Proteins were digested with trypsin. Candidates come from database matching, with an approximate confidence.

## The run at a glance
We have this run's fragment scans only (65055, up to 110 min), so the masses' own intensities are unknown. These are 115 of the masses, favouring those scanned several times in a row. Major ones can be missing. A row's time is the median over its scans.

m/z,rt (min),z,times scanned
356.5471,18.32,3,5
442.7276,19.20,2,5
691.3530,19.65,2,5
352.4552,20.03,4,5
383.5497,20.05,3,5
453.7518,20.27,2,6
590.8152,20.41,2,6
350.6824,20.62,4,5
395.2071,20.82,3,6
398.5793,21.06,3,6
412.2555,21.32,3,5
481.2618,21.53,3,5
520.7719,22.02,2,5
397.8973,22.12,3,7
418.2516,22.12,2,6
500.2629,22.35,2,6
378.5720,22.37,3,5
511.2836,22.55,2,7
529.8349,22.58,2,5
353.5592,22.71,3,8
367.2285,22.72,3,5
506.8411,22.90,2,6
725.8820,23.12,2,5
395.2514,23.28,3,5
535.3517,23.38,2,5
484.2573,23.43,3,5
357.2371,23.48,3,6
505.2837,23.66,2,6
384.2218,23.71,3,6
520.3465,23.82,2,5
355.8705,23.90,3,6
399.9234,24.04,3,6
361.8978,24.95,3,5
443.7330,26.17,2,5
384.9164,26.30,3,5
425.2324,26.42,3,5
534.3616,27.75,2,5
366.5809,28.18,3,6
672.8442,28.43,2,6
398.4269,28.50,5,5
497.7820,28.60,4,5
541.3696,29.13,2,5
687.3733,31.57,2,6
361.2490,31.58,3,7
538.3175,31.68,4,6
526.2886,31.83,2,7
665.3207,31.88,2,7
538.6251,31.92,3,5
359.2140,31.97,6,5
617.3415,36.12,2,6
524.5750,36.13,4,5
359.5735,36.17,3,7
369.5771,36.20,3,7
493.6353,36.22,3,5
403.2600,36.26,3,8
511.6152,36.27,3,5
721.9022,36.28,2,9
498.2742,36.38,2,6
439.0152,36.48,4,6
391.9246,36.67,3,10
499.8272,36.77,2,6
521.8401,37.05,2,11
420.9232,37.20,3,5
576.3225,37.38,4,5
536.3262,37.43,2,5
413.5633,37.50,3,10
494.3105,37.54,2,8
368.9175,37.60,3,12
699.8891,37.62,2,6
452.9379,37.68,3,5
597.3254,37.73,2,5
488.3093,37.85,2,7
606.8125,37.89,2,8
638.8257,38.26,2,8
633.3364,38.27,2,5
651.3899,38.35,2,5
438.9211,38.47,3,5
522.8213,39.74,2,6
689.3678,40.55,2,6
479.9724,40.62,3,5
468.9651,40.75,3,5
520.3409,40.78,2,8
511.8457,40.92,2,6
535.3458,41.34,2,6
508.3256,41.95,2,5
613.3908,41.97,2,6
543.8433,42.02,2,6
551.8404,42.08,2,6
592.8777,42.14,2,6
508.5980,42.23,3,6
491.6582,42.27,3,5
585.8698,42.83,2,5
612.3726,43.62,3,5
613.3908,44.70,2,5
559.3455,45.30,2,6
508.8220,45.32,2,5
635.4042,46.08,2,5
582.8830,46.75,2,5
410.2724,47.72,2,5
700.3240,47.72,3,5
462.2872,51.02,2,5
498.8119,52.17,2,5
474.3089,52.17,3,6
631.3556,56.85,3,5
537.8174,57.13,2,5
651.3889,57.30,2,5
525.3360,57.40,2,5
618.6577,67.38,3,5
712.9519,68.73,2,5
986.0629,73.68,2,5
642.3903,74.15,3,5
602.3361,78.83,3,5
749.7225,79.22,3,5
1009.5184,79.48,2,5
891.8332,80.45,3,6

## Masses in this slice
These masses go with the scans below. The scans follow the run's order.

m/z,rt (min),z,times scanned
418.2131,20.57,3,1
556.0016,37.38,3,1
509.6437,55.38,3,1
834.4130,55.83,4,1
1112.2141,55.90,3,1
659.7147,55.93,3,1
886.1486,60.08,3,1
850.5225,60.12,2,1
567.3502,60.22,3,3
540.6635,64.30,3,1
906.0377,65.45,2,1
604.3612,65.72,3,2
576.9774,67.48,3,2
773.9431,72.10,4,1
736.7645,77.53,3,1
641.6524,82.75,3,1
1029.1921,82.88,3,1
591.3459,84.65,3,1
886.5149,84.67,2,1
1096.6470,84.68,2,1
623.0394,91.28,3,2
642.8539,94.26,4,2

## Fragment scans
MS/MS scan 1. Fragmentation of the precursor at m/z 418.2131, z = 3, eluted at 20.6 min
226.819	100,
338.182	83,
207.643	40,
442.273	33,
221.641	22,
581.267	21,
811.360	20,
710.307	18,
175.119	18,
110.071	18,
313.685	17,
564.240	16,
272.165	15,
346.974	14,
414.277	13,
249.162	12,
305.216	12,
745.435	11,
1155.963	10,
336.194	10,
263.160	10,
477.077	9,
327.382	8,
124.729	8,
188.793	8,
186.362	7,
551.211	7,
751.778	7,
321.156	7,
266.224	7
Proposed sequence: [+304.2071]-HTEQDYR
Conf.: very high, 99%
Assigned peaks:
* 110.071 = Imm-H
* 175.119 = y1
* 221.641 = b1++
* 263.160 = b2-H2O++
* 272.165 = b2++
* 305.216 = cleaved tag
* 321.156 = y2-NH3
* 338.182 = y2
* 414.277 = a1
* 442.273 = b1
* 564.240 = y4-NH3
* 581.267 = y4
* 710.307 = y5
* 811.360 = y6

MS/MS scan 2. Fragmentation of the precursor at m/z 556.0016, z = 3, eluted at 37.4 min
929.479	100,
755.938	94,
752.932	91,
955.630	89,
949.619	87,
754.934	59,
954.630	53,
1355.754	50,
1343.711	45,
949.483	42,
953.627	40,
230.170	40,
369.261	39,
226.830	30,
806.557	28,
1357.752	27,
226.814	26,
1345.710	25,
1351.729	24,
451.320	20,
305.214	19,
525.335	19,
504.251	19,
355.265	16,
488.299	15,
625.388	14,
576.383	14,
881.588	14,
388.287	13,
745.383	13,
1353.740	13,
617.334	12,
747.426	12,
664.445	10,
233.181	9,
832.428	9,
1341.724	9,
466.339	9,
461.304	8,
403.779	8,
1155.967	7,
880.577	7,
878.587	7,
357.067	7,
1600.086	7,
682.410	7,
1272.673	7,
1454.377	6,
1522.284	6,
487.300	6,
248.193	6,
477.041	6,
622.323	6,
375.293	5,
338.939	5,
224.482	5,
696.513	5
Proposed sequence: [+304.2071]-K[+304.2071]PSQLSGGQR
Conf.: very high, 99%
Assigned peaks:
* 305.214 = cleaved tag
* 369.261 = b1++
* 461.304 = b3++
* 504.251 = y5
* 525.335 = b4++
* 617.334 = y6
* 625.388 = b6++
* 682.410 = b8++
* 832.428 = y8
* 929.479 = y9

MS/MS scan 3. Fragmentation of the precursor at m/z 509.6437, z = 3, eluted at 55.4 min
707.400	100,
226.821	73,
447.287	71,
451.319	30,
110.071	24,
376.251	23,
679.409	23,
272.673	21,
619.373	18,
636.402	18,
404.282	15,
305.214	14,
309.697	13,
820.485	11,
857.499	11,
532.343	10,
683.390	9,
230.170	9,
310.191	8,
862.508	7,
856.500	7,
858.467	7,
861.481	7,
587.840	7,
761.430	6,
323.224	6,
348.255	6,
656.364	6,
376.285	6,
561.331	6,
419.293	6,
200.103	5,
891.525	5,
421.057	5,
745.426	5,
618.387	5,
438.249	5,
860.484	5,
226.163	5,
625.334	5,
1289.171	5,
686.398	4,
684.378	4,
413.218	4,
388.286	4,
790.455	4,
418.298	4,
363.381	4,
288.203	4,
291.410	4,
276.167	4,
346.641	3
Proposed sequence: [+304.2071]-AAPYLAQGK[+304.2071]
Conf.: very high, 98%
Assigned peaks:
* 200.103 = int. AQ
* 226.163 = y1++
* 305.214 = cleaved tag
* 310.191 = y3-NH3++
* 348.255 = a1
* 376.251 = b1
* 419.293 = a2
* 447.287 = b2
* 451.319 = y1
* 618.387 = y3-H2O
* 619.373 = y3-NH3
* 636.402 = y3
* 679.409 = a4
* 707.400 = b4
* 820.485 = b5
* 891.525 = b6

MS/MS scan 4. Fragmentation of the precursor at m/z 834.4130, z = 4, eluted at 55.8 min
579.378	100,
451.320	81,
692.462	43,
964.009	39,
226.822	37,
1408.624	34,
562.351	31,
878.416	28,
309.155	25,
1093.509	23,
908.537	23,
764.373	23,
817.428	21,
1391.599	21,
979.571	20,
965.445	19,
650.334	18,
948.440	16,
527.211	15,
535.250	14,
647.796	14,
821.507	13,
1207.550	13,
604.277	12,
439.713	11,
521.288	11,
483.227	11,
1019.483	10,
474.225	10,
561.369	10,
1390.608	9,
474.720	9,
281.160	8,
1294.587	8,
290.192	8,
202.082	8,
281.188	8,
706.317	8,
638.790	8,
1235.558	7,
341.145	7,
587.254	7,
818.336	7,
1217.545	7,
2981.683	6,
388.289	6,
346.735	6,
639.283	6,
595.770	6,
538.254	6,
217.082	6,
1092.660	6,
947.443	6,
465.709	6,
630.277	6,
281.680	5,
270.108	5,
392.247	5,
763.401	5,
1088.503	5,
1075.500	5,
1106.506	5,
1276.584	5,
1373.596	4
Proposed sequence: [+304.2071]-SEENNSQNSNPPNPENGEIASEIQK[+304.2071]
Conf.: very high, 99%
Assigned peaks:
* 202.082 = int. NS
* 217.082 = int. SE
* 281.680 = y2-NH3++
* 290.192 = y2++
* 309.155 = int. NPP
* 341.145 = int. NPE
* 346.735 = y3++
* 392.247 = b1
* 451.320 = y1
* 521.288 = b2
* 527.211 = int. PENGE
* 535.250 = int. PPNPE
* 561.369 = y2-H2O
* 562.351 = y2-NH3
* 579.378 = y2
* 650.334 = b3
* 692.462 = y3
* 764.373 = b4
* 821.507 = y4
* 878.416 = b5
* 908.537 = y5
* 947.443 = b6-H2O
* 964.009 = y15++
* 965.445 = b6
* 979.571 = y6
* 1075.500 = b7-H2O
* 1092.660 = y7
* 1093.509 = b7
* 1207.550 = b8
* 1294.587 = b9
* 1390.608 = b10-H2O
* 1391.599 = b10-NH3
* 1408.624 = b10

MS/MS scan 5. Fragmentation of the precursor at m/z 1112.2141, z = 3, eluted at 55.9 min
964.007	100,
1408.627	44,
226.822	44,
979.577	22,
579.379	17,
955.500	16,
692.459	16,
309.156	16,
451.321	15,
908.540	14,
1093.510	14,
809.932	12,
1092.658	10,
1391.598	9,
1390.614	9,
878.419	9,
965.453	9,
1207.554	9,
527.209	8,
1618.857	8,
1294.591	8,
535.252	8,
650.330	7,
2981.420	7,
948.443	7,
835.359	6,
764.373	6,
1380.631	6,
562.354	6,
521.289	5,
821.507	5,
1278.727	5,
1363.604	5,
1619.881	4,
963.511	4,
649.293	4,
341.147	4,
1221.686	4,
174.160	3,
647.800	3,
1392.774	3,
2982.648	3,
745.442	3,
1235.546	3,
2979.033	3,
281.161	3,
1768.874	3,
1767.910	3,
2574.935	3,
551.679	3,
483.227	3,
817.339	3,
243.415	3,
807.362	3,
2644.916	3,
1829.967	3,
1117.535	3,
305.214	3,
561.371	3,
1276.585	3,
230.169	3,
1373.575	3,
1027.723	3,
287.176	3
Same neutral mass as scan 4, in a different charge state and at about the same time. Shared peaks include that scan's y1, y2, y3, y4, y5, y6, y7 and y15++.
Proposed sequence: [+304.2071]-SEENNSQNSNPPNPENGEIASEIQK[+304.2071]
Conf.: very high, 99%
Assigned peaks:
* 305.214 = cleaved tag
* 309.156 = int. NPP
* 341.147 = int. NPE
* 451.321 = y1
* 521.289 = b2
* 527.209 = int. PENGE
* 535.252 = int. PPNPE
* 561.371 = y2-H2O
* 562.354 = y2-NH3
* 579.379 = y2
* 649.293 = int. PPNPEN
* 650.330 = b3
* 692.459 = y3
* 764.373 = b4
* 809.932 = y12++
* 821.507 = y4
* 878.419 = b5
* 908.540 = y5
* 955.500 = y15-NH3++
* 964.007 = y15++
* 965.453 = b6
* 979.577 = y6
* 1092.658 = y7
* 1093.510 = b7
* 1207.554 = b8
* 1221.686 = y8
* 1276.585 = b9-H2O
* 1278.727 = y9
* 1294.591 = b9
* 1380.631 = a10
* 1390.614 = b10-H2O
* 1391.598 = b10-NH3
* 1392.774 = y10
* 1408.627 = b10
* 1618.857 = y12
* 1829.967 = y14

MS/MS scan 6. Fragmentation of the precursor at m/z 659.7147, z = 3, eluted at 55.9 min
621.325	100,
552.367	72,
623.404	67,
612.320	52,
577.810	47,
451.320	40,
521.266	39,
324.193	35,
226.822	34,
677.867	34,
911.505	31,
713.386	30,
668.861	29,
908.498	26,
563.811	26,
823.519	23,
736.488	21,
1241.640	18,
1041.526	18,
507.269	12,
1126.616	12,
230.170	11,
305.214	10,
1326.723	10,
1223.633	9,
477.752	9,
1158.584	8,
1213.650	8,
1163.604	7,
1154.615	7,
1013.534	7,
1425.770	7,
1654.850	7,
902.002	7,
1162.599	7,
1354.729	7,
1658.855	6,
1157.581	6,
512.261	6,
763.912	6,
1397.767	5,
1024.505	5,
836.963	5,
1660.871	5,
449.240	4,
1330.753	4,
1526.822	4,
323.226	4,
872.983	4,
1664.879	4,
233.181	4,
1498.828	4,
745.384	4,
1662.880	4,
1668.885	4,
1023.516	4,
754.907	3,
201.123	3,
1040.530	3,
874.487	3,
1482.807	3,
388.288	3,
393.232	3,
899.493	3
Proposed sequence: [+304.2071]-RADYSGSLSLATK[+304.2071]
Conf.: very high, 99%
Assigned peaks:
* 201.123 = int. SL
* 305.214 = cleaved tag
* 324.193 = b3++
* 449.240 = b5++
* 451.320 = y1
* 477.752 = b6++
* 512.261 = b7-H2O++
* 521.266 = b7++
* 552.367 = y2
* 577.810 = b8++
* 612.320 = b9-H2O++
* 621.325 = b9++
* 623.404 = y3
* 668.861 = b10-H2O++
* 677.867 = b10++
* 713.386 = b11++
* 736.488 = y4
* 754.907 = b12-H2O++
* 763.912 = b12++
* 823.519 = y5
* 1013.534 = a7
* 1023.516 = b7-H2O
* 1024.505 = b7-NH3
* 1041.526 = b7
* 1126.616 = a8
* 1154.615 = b8
* 1213.650 = a9
* 1223.633 = b9-H2O
* 1241.640 = b9
* 1330.753 = y10
* 1354.729 = b10
* 1397.767 = a11
* 1425.770 = b11
* 1526.822 = b12

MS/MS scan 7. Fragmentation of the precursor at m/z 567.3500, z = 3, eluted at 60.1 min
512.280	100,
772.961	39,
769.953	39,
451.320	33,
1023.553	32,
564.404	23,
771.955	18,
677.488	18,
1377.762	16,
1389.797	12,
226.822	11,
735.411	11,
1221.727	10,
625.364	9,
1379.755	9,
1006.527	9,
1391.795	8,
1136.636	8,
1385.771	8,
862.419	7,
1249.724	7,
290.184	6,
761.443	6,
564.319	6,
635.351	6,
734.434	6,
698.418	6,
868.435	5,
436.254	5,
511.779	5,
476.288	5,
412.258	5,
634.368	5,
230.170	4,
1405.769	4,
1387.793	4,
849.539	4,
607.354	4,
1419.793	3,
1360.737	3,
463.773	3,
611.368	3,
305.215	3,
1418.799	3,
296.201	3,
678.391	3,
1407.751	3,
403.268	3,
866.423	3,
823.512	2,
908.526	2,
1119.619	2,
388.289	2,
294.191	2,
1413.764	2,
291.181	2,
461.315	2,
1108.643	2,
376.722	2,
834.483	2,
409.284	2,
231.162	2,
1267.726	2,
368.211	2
Proposed sequence: [+304.2071]-RYAGVGDIIK[+304.2071]
Conf.: very high, 99%
Assigned peaks:
* 231.162 = b1++
* 305.215 = cleaved tag
* 368.211 = b4-NH3++
* 376.722 = b4++
* 451.320 = y1
* 461.315 = b1
* 512.280 = b7++
* 564.404 = y2
* 607.354 = b2-NH3
* 625.364 = b9++
* 677.488 = y3
* 678.391 = b3-NH3
* 735.411 = b4-NH3
* 834.483 = b5-NH3
* 849.539 = y5
* 908.526 = b6
* 1006.527 = b7-NH3
* 1023.553 = b7
* 1108.643 = a8
* 1119.619 = b8-NH3
* 1136.636 = b8
* 1221.727 = y9-H2O
* 1249.724 = b9

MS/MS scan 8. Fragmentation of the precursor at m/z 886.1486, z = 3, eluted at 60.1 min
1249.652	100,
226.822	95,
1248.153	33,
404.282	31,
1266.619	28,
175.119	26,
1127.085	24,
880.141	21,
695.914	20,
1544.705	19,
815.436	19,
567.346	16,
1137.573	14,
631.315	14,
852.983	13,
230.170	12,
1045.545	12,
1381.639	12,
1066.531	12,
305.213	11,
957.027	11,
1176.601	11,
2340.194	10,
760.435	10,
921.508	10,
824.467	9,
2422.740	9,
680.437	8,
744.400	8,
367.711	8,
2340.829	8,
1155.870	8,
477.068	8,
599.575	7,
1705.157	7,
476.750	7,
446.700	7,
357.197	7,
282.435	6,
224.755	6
Proposed sequence: [+304.2071]-VYLK[+304.2071]YDEAGGHAINNIDR
Conf.: very high, 99%
Assigned peaks:
* 175.119 = y1
* 305.213 = cleaved tag
* 404.282 = b1
* 476.750 = y8++
* 567.346 = b2
* 631.315 = y5
* 680.437 = b3
* 695.914 = b6++
* 744.400 = y6
* 760.435 = b7++
* 815.436 = y7
* 824.467 = b9++
* 852.983 = b10++
* 880.141 = prec-H2O+++
* 921.508 = b11++
* 957.027 = b12++
* 1045.545 = y16++
* 1066.531 = y10
* 1127.085 = y17++
* 1137.573 = y11
* 1266.619 = y12
* 1381.639 = y13
* 1544.705 = y14

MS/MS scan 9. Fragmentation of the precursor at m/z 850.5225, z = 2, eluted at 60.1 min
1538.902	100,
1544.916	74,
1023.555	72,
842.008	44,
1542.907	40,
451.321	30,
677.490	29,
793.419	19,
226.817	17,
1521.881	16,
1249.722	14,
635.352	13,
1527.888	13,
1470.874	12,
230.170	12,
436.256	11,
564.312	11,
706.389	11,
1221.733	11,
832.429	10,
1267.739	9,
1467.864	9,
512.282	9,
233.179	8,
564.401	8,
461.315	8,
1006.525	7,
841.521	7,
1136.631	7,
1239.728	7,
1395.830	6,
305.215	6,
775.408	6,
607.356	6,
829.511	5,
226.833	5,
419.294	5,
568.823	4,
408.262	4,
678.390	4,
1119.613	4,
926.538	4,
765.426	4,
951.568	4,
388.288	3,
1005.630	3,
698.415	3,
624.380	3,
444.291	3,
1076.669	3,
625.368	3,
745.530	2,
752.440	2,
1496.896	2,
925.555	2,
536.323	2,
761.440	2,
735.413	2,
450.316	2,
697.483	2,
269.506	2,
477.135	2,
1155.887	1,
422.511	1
Same neutral mass as scan 7, in a different charge state and at about the same time. The peaks in common include scan 7's b7, b7++, b8, b9, b9++, y1, y2 and y3.
Proposed sequence: [+304.2071]-RYAGVGDIIK[+304.2071]
Conf.: very high, 99%
Assigned peaks:
* 305.215 = cleaved tag
* 451.321 = y1
* 461.315 = b1
* 512.282 = b7++
* 564.401 = y2
* 568.823 = b8++
* 607.356 = b2-NH3
* 624.380 = b2
* 625.368 = b9++
* 677.490 = y3
* 678.390 = b3-NH3
* 735.413 = b4-NH3
* 752.440 = b4
* 841.521 = prec-H2O++
* 842.008 = prec-NH3++
* 1005.630 = y7
* 1006.525 = b7-NH3
* 1023.555 = b7
* 1076.669 = y8
* 1119.613 = b8-NH3
* 1136.631 = b8
* 1221.733 = a9
* 1239.728 = y9
* 1249.722 = b9

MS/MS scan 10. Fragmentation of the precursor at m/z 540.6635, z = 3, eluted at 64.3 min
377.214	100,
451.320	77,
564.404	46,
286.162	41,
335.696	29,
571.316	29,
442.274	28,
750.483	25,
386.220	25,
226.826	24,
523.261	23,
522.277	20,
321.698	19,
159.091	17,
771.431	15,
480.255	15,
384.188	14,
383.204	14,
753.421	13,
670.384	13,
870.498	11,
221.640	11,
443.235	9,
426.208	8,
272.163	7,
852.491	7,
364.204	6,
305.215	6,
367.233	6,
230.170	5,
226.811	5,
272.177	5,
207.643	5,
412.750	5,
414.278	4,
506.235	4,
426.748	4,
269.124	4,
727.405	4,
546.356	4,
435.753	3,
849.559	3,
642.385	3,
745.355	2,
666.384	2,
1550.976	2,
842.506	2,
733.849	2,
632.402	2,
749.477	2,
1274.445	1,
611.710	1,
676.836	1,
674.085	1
Proposed sequence: [+304.2071]-HEVTVWIK[+304.2071]
Conf.: very high, 99%
Assigned peaks:
* 159.091 = Imm-W
* 221.640 = b1++
* 286.162 = b2++
* 305.215 = cleaved tag
* 335.696 = b3++
* 367.233 = y3-NH3++
* 377.214 = b4-H2O++
* 386.220 = b4++
* 414.278 = a1
* 426.748 = b5-H2O++
* 435.753 = b5++
* 442.274 = b1
* 451.320 = y1
* 564.404 = y2
* 571.316 = b2
* 642.385 = a3
* 670.384 = b3
* 750.483 = y3
* 753.421 = b4-H2O
* 771.431 = b4
* 842.506 = a5
* 849.559 = y4
* 852.491 = b5-H2O
* 870.498 = b5

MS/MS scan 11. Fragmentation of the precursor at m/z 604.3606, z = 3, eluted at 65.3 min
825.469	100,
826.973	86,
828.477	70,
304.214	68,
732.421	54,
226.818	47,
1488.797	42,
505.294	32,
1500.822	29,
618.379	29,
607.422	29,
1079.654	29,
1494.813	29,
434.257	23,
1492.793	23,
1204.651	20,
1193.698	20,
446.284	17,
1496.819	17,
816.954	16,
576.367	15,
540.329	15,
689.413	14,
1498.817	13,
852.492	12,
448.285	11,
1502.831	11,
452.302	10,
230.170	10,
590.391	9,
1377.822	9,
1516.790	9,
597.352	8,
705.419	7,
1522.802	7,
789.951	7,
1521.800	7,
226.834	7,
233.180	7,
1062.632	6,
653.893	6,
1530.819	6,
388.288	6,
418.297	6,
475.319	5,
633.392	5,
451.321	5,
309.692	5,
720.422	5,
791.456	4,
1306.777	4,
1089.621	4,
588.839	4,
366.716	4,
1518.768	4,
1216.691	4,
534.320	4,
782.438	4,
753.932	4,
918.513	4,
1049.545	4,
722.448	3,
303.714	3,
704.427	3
Proposed sequence: [+304.2071]-EAINPLFDK[+304.2071]R
Conf.: very high, 99%
Assigned peaks:
* 304.214 = y2++
* 434.257 = b1
* 505.294 = b2
* 540.329 = y6++
* 588.839 = y7-NH3++
* 597.352 = y7++
* 607.422 = y2
* 618.379 = b3
* 653.893 = y8++
* 689.413 = y9++
* 704.427 = a4
* 705.419 = y3-NH3
* 722.448 = y3
* 732.421 = b4
* 852.492 = y4-NH3
* 1062.632 = y6-NH3
* 1079.654 = y6
* 1089.621 = b7
* 1193.698 = y7
* 1204.651 = b8
* 1306.777 = y8
* 1377.822 = y9

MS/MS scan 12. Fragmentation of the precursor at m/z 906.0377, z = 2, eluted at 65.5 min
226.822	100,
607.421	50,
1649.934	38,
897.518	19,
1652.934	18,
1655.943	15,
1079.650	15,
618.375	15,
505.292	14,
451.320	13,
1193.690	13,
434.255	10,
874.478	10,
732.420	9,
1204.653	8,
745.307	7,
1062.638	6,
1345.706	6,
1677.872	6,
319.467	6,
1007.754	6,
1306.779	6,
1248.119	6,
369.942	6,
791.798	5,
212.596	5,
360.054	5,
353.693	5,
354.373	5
The same neutral mass as scan 11, in a different charge state and at about the same time. The peaks in common include that scan's b2, b3, b4, b8, y2, y6, y7 and y8.
Proposed sequence: [+304.2071]-EAINPLFDK[+304.2071]R
Conf.: very high, 99%
Assigned peaks:
* 434.255 = b1
* 505.292 = b2
* 607.421 = y2
* 618.375 = b3
* 732.420 = b4
* 897.518 = prec-NH3++
* 1079.650 = y6
* 1193.690 = y7
* 1204.653 = b8
* 1306.779 = y8

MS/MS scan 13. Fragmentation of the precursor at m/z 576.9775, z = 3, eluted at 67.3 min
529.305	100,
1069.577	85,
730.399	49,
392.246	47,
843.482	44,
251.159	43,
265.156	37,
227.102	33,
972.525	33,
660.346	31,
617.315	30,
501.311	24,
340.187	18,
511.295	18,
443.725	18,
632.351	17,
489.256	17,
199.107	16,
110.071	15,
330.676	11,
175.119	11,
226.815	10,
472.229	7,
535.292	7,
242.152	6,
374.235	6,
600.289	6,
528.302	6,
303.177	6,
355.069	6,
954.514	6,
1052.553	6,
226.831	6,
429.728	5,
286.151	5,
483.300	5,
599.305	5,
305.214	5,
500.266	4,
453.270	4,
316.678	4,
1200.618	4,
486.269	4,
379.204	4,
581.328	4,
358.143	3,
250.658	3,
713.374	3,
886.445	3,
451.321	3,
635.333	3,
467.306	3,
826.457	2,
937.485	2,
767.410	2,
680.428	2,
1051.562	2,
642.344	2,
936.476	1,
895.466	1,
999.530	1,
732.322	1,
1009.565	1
Proposed sequence: [+304.2071]-SHMPEILQWQR
Conf.: very high, 99%
Assigned peaks:
* 110.071 = Imm-H
* 175.119 = y1
* 199.107 = int. PE-CO
* 227.102 = int. PE
* 242.152 = int. LQ
* 265.156 = b2++
* 286.151 = y2-NH3
* 303.177 = y2
* 305.214 = cleaved tag
* 330.676 = b3++
* 340.187 = int. PEI
* 358.143 = int. MPE
* 379.204 = b4++
* 392.246 = b1
* 443.725 = b5++
* 453.270 = int. PEIL
* 472.229 = y3-NH3
* 489.256 = y3
* 500.266 = b6++
* 501.311 = a2
* 511.295 = b2-H2O
* 529.305 = b2
* 535.292 = y8++
* 581.328 = int. PEILQ
* 599.305 = y4-H2O
* 600.289 = y4-NH3
* 617.315 = y4
* 632.351 = a3
* 660.346 = b3
* 713.374 = y5-NH3
* 730.399 = y5
* 767.410 = int. PEILQW
* 826.457 = y6-NH3
* 843.482 = y6
* 886.445 = b5
* 954.514 = y7-H2O
* 972.525 = y7
* 999.530 = b6
* 1051.562 = y8-H2O
* 1052.553 = y8-NH3
* 1069.577 = y8
* 1200.618 = y9

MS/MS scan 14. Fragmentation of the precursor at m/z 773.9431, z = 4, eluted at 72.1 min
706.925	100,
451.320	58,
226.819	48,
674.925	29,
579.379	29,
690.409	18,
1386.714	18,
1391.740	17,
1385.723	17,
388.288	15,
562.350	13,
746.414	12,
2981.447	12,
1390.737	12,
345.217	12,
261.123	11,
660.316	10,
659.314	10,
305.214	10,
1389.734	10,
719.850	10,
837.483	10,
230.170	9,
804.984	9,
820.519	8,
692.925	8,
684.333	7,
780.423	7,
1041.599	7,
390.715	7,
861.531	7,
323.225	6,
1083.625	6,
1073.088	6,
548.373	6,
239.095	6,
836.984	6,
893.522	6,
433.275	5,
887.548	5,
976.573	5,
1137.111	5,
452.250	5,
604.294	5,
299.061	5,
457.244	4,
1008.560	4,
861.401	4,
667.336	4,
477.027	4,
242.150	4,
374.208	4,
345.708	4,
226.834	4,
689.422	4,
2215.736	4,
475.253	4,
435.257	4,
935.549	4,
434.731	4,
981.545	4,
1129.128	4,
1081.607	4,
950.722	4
Proposed sequence: [+304.2071]-M[+15.9949]TNLSLK[+304.2071]PYLTEEQIQQK[+304.2071]
Conf.: low, 50%
Lower-ranked matches: [+304.2071]-M[+15.9949]TNLSLK[+304.2071]PYITEEQIQQK[+304.2071] [low, 50%]
Assigned peaks (best match):
* 305.214 = cleaved tag
* 345.708 = y3-NH3++
* 374.208 = int. PYL
* 451.320 = y1
* 452.250 = b1
* 475.253 = int. PYLT
* 562.350 = y2-NH3
* 579.379 = y2
* 604.294 = int. PYLTE
* 667.336 = b3
* 689.422 = y3-H2O
* 690.409 = y3-NH3
* 706.925 = b7++
* 780.423 = b4
* 820.519 = y4
* 836.984 = b9++
* 837.483 = b9++ M+1
* 893.522 = b10++
* 1008.560 = b12++
* 1073.088 = b13++
* 1137.111 = b14++

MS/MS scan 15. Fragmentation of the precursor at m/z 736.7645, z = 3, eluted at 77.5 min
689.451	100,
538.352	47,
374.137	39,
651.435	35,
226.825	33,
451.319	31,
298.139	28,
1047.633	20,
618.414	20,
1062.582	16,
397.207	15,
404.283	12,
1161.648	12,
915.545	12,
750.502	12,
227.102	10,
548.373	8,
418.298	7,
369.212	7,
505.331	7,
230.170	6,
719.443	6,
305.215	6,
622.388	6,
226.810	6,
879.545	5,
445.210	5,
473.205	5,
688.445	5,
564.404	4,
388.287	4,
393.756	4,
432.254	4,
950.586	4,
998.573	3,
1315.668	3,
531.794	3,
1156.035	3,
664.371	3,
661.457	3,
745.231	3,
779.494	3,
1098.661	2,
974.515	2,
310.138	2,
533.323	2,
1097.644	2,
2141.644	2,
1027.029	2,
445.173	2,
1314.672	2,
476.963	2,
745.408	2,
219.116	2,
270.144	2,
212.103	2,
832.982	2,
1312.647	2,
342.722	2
Proposed sequence: [+304.2071]-VTLAPEM[+15.9949]VPAEVISK[+304.2071]
Conf.: very high, 99%
Assigned peaks:
* 227.102 = int. PE
* 298.139 = int. APE
* 305.215 = cleaved tag
* 374.137 = int. PEM[+15.9949]
* 397.207 = int. VPAE
* 404.283 = b1
* 445.173 = int. APEM[+15.9949]
* 451.319 = y1
* 473.205 = int. PEM[+15.9949]V
* 505.331 = b2
* 538.352 = y2
* 618.414 = b3
* 651.435 = y3
* 661.457 = a4
* 689.451 = b4
* 750.502 = y4
* 879.545 = y5
* 915.545 = b6
* 950.586 = y6
* 1047.633 = y7
* 1062.582 = b7
* 1161.648 = b8

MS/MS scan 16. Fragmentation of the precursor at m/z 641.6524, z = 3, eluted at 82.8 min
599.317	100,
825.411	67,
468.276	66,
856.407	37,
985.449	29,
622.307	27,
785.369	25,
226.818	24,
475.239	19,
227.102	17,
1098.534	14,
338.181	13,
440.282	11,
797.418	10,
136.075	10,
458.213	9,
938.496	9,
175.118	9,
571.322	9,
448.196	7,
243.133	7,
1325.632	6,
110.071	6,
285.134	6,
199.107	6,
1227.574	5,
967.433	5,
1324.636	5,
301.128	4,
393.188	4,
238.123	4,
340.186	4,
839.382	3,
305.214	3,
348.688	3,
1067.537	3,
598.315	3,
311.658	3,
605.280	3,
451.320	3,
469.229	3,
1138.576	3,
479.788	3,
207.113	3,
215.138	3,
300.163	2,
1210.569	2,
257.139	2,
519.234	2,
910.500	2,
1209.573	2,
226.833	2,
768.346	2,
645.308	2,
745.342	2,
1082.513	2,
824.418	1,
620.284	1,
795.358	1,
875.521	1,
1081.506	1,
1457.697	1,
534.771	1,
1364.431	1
Proposed sequence: [+304.2071]-YMPELEAYFHYR
Conf.: very high, 99%
Assigned peaks:
* 110.071 = Imm-H
* 136.075 = Imm-Y
* 175.118 = y1
* 199.107 = int. PE-CO
* 215.138 = int. EL-CO
* 227.102 = int. PE
* 238.123 = y3++
* 243.133 = int. EL
* 257.139 = int. FH-CO
* 285.134 = int. FH
* 301.128 = int. HY
* 305.214 = cleaved tag
* 311.658 = y4++
* 338.181 = y2
* 340.186 = int. PEL
* 393.188 = y5++
* 440.282 = a1
* 448.196 = int. YFH
* 458.213 = y3-NH3
* 468.276 = b1
* 469.229 = int. PELE
* 475.239 = y3
* 519.234 = int. AYFH
* 571.322 = a2
* 599.317 = b2
* 605.280 = y4-NH3
* 622.307 = y4
* 768.346 = y5-NH3
* 785.369 = y5
* 797.418 = a4
* 825.411 = b4
* 839.382 = y6-NH3
* 856.407 = y6
* 910.500 = a5
* 938.496 = b5
* 967.433 = y7-H2O
* 985.449 = y7
* 1067.537 = b6
* 1081.506 = y8-NH3
* 1098.534 = y8
* 1138.576 = b7
* 1209.573 = y9-H2O
* 1210.569 = y9-H2O M+1
* 1227.574 = y9
* 1324.636 = y10
* 1325.632 = y10 M+1

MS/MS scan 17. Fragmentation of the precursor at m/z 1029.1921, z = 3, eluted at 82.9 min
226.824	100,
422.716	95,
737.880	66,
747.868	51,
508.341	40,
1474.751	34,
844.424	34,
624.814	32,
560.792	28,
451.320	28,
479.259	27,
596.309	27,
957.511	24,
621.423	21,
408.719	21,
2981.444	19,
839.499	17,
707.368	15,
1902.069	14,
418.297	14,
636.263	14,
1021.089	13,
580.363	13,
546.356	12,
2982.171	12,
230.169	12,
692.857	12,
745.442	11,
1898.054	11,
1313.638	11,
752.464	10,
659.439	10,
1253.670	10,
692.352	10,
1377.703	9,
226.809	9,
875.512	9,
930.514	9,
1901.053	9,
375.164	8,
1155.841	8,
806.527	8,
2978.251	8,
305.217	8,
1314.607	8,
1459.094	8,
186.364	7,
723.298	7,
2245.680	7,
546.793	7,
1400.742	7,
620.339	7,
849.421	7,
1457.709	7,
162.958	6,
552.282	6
Proposed sequence: [+304.2071]-WESHIYAGYTVPPYYDSMIGK[+304.2071]
Conf.: very high, 99%
Assigned peaks:
* 422.716 = b4++
* 451.320 = y1
* 479.259 = b5++
* 508.341 = y2
* 560.792 = b6++
* 596.309 = b7++
* 620.339 = b2
* 621.423 = y3
* 624.814 = b8++
* 636.263 = int. PPYYD
* 707.368 = b3
* 723.298 = int. PPYYDS
* 737.880 = y10++
* 747.868 = b10-H2O++
* 752.464 = y4
* 839.499 = y5
* 844.424 = b4
* 957.511 = b5
* 1377.703 = y9
* 1474.751 = y10

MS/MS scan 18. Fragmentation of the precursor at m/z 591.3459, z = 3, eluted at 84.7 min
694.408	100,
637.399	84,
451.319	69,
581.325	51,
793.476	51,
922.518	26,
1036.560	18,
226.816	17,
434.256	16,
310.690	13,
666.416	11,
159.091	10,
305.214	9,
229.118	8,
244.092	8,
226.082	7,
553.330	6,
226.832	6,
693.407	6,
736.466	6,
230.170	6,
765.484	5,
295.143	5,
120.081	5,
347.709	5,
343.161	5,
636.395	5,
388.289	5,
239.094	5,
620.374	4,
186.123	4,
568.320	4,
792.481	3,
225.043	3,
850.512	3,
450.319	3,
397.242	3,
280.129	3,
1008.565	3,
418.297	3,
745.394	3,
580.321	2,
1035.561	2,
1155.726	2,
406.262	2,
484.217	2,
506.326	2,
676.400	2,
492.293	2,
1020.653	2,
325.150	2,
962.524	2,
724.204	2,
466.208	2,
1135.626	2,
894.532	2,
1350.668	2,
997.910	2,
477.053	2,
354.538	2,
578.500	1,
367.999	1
Proposed sequence: [+304.2071]-EFLVENVWK[+304.2071]
Conf.: very high, 99%
Assigned peaks:
* 120.081 = Imm-F
* 159.091 = Imm-W
* 226.082 = int. EN-H2O
* 229.118 = int. VE
* 244.092 = int. EN
* 305.214 = cleaved tag
* 310.690 = y2-NH3++
* 325.150 = int. VEN-H2O
* 343.161 = int. VEN
* 406.262 = a1
* 434.256 = b1
* 451.319 = y1
* 553.330 = a2
* 581.325 = b2
* 620.374 = y2-NH3
* 637.399 = y2
* 666.416 = a3
* 676.400 = b3-H2O
* 694.408 = b3
* 736.466 = y3
* 765.484 = a4
* 793.476 = b4
* 850.512 = y4
* 922.518 = b5
* 962.524 = y5-NH3
* 1008.565 = a6
* 1036.560 = b6
* 1135.626 = b7

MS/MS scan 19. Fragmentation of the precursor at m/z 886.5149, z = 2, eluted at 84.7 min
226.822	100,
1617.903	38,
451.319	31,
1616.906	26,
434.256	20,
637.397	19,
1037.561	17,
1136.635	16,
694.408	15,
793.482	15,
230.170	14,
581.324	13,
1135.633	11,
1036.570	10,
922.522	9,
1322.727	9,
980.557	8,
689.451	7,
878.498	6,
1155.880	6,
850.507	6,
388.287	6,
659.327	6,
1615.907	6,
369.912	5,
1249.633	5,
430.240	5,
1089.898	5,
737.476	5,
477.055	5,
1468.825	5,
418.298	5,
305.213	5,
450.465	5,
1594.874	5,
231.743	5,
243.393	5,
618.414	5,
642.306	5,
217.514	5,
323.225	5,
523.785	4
Same neutral mass as scan 18, at another charge and at about the same time. Shared peaks include that scan's b3, b4, b5, b6, b7, y1, y2 and y4.
Proposed sequence: [+304.2071]-EFLVENVWK[+304.2071]
Conf.: very high, 99%
Assigned peaks:
* 305.213 = cleaved tag
* 434.256 = b1
* 451.319 = y1
* 581.324 = b2
* 637.397 = y2
* 694.408 = b3
* 793.482 = b4
* 850.507 = y4
* 922.522 = b5
* 1036.570 = b6
* 1135.633 = b7

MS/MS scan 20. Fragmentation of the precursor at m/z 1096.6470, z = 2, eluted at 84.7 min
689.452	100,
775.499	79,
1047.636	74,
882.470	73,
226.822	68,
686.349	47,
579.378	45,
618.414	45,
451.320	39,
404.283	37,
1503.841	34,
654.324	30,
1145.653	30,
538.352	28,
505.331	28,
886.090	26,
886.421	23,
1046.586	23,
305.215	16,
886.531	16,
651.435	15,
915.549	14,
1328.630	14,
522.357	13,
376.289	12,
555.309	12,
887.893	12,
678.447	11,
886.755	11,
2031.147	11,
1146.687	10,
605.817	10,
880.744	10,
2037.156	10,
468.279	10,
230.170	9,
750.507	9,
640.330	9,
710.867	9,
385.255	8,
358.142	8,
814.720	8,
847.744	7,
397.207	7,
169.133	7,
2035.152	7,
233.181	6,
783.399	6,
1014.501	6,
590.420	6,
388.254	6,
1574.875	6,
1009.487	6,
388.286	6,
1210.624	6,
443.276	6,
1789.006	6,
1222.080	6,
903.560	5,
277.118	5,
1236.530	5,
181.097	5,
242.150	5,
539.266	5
Compared with scan 15, this peptide measures about 15.99 Da lighter. The peaks in common include scan 15's b3, b4, b6, y1, y2, y3, y4 and y7. Moved by the same mass: that scan's b7 to 1046.586, b8 to 1145.653.
Proposed sequence: [+304.2071]-VTLAPEMVPAEVISK[+304.2071]
Conf.: very high, 99%
Assigned peaks:
* 305.215 = cleaved tag
* 358.142 = int. PEM
* 376.289 = a1
* 397.207 = int. VPAE
* 404.283 = b1
* 451.320 = y1
* 505.331 = b2
* 538.352 = y2
* 590.420 = a3
* 618.414 = b3
* 651.435 = y3
* 689.452 = b4
* 750.507 = y4
* 915.549 = b6
* 1046.586 = b7
* 1047.636 = y7
* 1145.653 = b8
* 1503.841 = y11
* 1574.875 = y12
* 1789.006 = y14

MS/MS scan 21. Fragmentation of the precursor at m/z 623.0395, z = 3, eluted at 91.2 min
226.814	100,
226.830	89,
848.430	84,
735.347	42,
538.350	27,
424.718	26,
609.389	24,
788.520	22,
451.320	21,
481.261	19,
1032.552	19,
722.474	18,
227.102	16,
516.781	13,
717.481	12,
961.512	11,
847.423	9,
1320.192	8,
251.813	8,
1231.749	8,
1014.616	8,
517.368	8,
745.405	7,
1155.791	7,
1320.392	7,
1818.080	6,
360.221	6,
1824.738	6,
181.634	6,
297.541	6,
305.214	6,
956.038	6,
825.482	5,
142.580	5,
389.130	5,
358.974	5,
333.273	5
Proposed sequence: [+304.2071]-DADELLAILASK[+304.2071]
Conf.: very high, 99%
Assigned peaks:
* 305.214 = cleaved tag
* 451.320 = y1
* 538.350 = y2
* 609.389 = y3
* 722.474 = y4
* 735.347 = b4
* 848.430 = b5
* 961.512 = b6
* 1032.552 = b7

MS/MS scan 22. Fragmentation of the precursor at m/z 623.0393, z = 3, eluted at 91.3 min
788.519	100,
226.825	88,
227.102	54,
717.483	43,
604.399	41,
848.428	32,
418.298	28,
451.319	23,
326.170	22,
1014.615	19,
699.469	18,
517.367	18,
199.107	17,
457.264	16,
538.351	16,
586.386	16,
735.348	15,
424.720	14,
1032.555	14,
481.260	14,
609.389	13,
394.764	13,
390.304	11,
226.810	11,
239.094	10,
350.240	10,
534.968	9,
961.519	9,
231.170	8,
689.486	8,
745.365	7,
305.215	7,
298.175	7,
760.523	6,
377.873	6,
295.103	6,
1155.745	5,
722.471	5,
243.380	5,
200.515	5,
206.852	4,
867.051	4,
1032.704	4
Same precursor as scan 21 and at about the same time. Recurring here: scan 21's b4, b5, b6, b7, y1, y2, y3 and y4.
Proposed sequence: [+304.2071]-DADELLAILASK[+304.2071]
Conf.: very high, 99%
Assigned peaks:
* 305.215 = cleaved tag
* 451.319 = y1
* 538.351 = y2
* 609.389 = y3
* 722.471 = y4
* 735.348 = b4
* 848.428 = b5
* 961.519 = b6
* 1032.555 = b7

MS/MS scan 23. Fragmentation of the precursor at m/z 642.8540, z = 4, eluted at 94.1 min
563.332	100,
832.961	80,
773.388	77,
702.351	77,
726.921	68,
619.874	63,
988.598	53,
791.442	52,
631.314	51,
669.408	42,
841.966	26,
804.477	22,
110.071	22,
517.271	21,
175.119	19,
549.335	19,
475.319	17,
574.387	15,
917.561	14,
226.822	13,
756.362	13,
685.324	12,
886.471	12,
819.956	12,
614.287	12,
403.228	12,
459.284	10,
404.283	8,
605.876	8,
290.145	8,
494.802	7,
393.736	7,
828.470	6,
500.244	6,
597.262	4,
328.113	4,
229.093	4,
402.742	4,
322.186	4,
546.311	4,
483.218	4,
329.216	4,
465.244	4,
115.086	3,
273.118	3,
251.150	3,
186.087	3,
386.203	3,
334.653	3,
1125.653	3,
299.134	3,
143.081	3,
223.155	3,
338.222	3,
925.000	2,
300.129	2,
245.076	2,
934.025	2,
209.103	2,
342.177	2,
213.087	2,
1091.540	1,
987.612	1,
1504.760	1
Proposed sequence: [+304.2071]-VAVTELAHIVDETLAANNLDR
Conf.: very high, 99%
Assigned peaks:
* 110.071 = Imm-H
* 115.086 = int. AA-CO
* 143.081 = int. AA
* 175.119 = y1
* 186.087 = int. AN
* 209.103 = int. AH
* 223.155 = int. HI-CO
* 229.093 = int. NN
* 245.076 = int. DE
* 251.150 = int. HI
* 273.118 = y2-NH3
* 290.145 = y2
* 300.129 = int. ANN
* 322.186 = int. LAH
* 342.177 = int. NNL
* 386.203 = y3-NH3
* 403.228 = y3
* 404.283 = b1
* 465.244 = int. HIVD
* 475.319 = b2
* 500.244 = y4-NH3
* 517.271 = y4
* 563.332 = b8++
* 574.387 = b3
* 614.287 = y5-NH3
* 619.874 = b9++
* 631.314 = y5
* 669.408 = b10++
* 685.324 = y6-NH3
* 702.351 = y6
* 726.921 = b11++
* 756.362 = y7-NH3
* 773.388 = y7
* 791.442 = b12++
* 804.477 = b5
* 832.961 = b13-H2O++
* 841.966 = b13++
* 886.471 = y8
* 917.561 = b6
* 934.025 = b15++
* 988.598 = b7
* 1125.653 = b8

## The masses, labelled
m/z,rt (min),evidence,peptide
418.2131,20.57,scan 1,[+304.2071]-HTEQDYR
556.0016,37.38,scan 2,[+304.2071]-K[+304.2071]PSQLSGGQR
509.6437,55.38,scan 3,[+304.2071]-AAPYLAQGK[+304.2071]
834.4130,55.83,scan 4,[+304.2071]-SEENNSQNSNPPNPENGEIASEIQK[+304.2071]
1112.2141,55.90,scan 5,[+304.2071]-SEENNSQNSNPPNPENGEIASEIQK[+304.2071]
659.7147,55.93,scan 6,[+304.2071]-RADYSGSLSLATK[+304.2071]
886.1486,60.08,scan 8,[+304.2071]-VYLK[+304.2071]YDEAGGHAINNIDR
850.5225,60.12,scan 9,[+304.2071]-RYAGVGDIIK[+304.2071]
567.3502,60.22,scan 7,[+304.2071]-RYAGVGDIIK[+304.2071]
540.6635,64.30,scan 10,[+304.2071]-HEVTVWIK[+304.2071]
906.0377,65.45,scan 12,[+304.2071]-EAINPLFDK[+304.2071]R
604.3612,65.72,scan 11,[+304.2071]-EAINPLFDK[+304.2071]R
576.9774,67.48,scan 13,[+304.2071]-SHMPEILQWQR
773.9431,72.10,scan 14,[+304.2071]-M[+15.9949]TNLSLK[+304.2071]PYLTEEQIQQK[+304.2071] (I or L uncertain)
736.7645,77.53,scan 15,[+304.2071]-VTLAPEM[+15.9949]VPAEVISK[+304.2071]
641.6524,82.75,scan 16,[+304.2071]-YMPELEAYFHYR
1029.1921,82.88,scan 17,[+304.2071]-WESHIYAGYTVPPYYDSMIGK[+304.2071]
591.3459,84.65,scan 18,[+304.2071]-EFLVENVWK[+304.2071]
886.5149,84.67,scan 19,[+304.2071]-EFLVENVWK[+304.2071]
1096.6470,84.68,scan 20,[+304.2071]-VTLAPEMVPAEVISK[+304.2071]
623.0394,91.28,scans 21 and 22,[+304.2071]-DADELLAILASK[+304.2071]
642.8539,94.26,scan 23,[+304.2071]-VAVTELAHIVDETLAANNLDR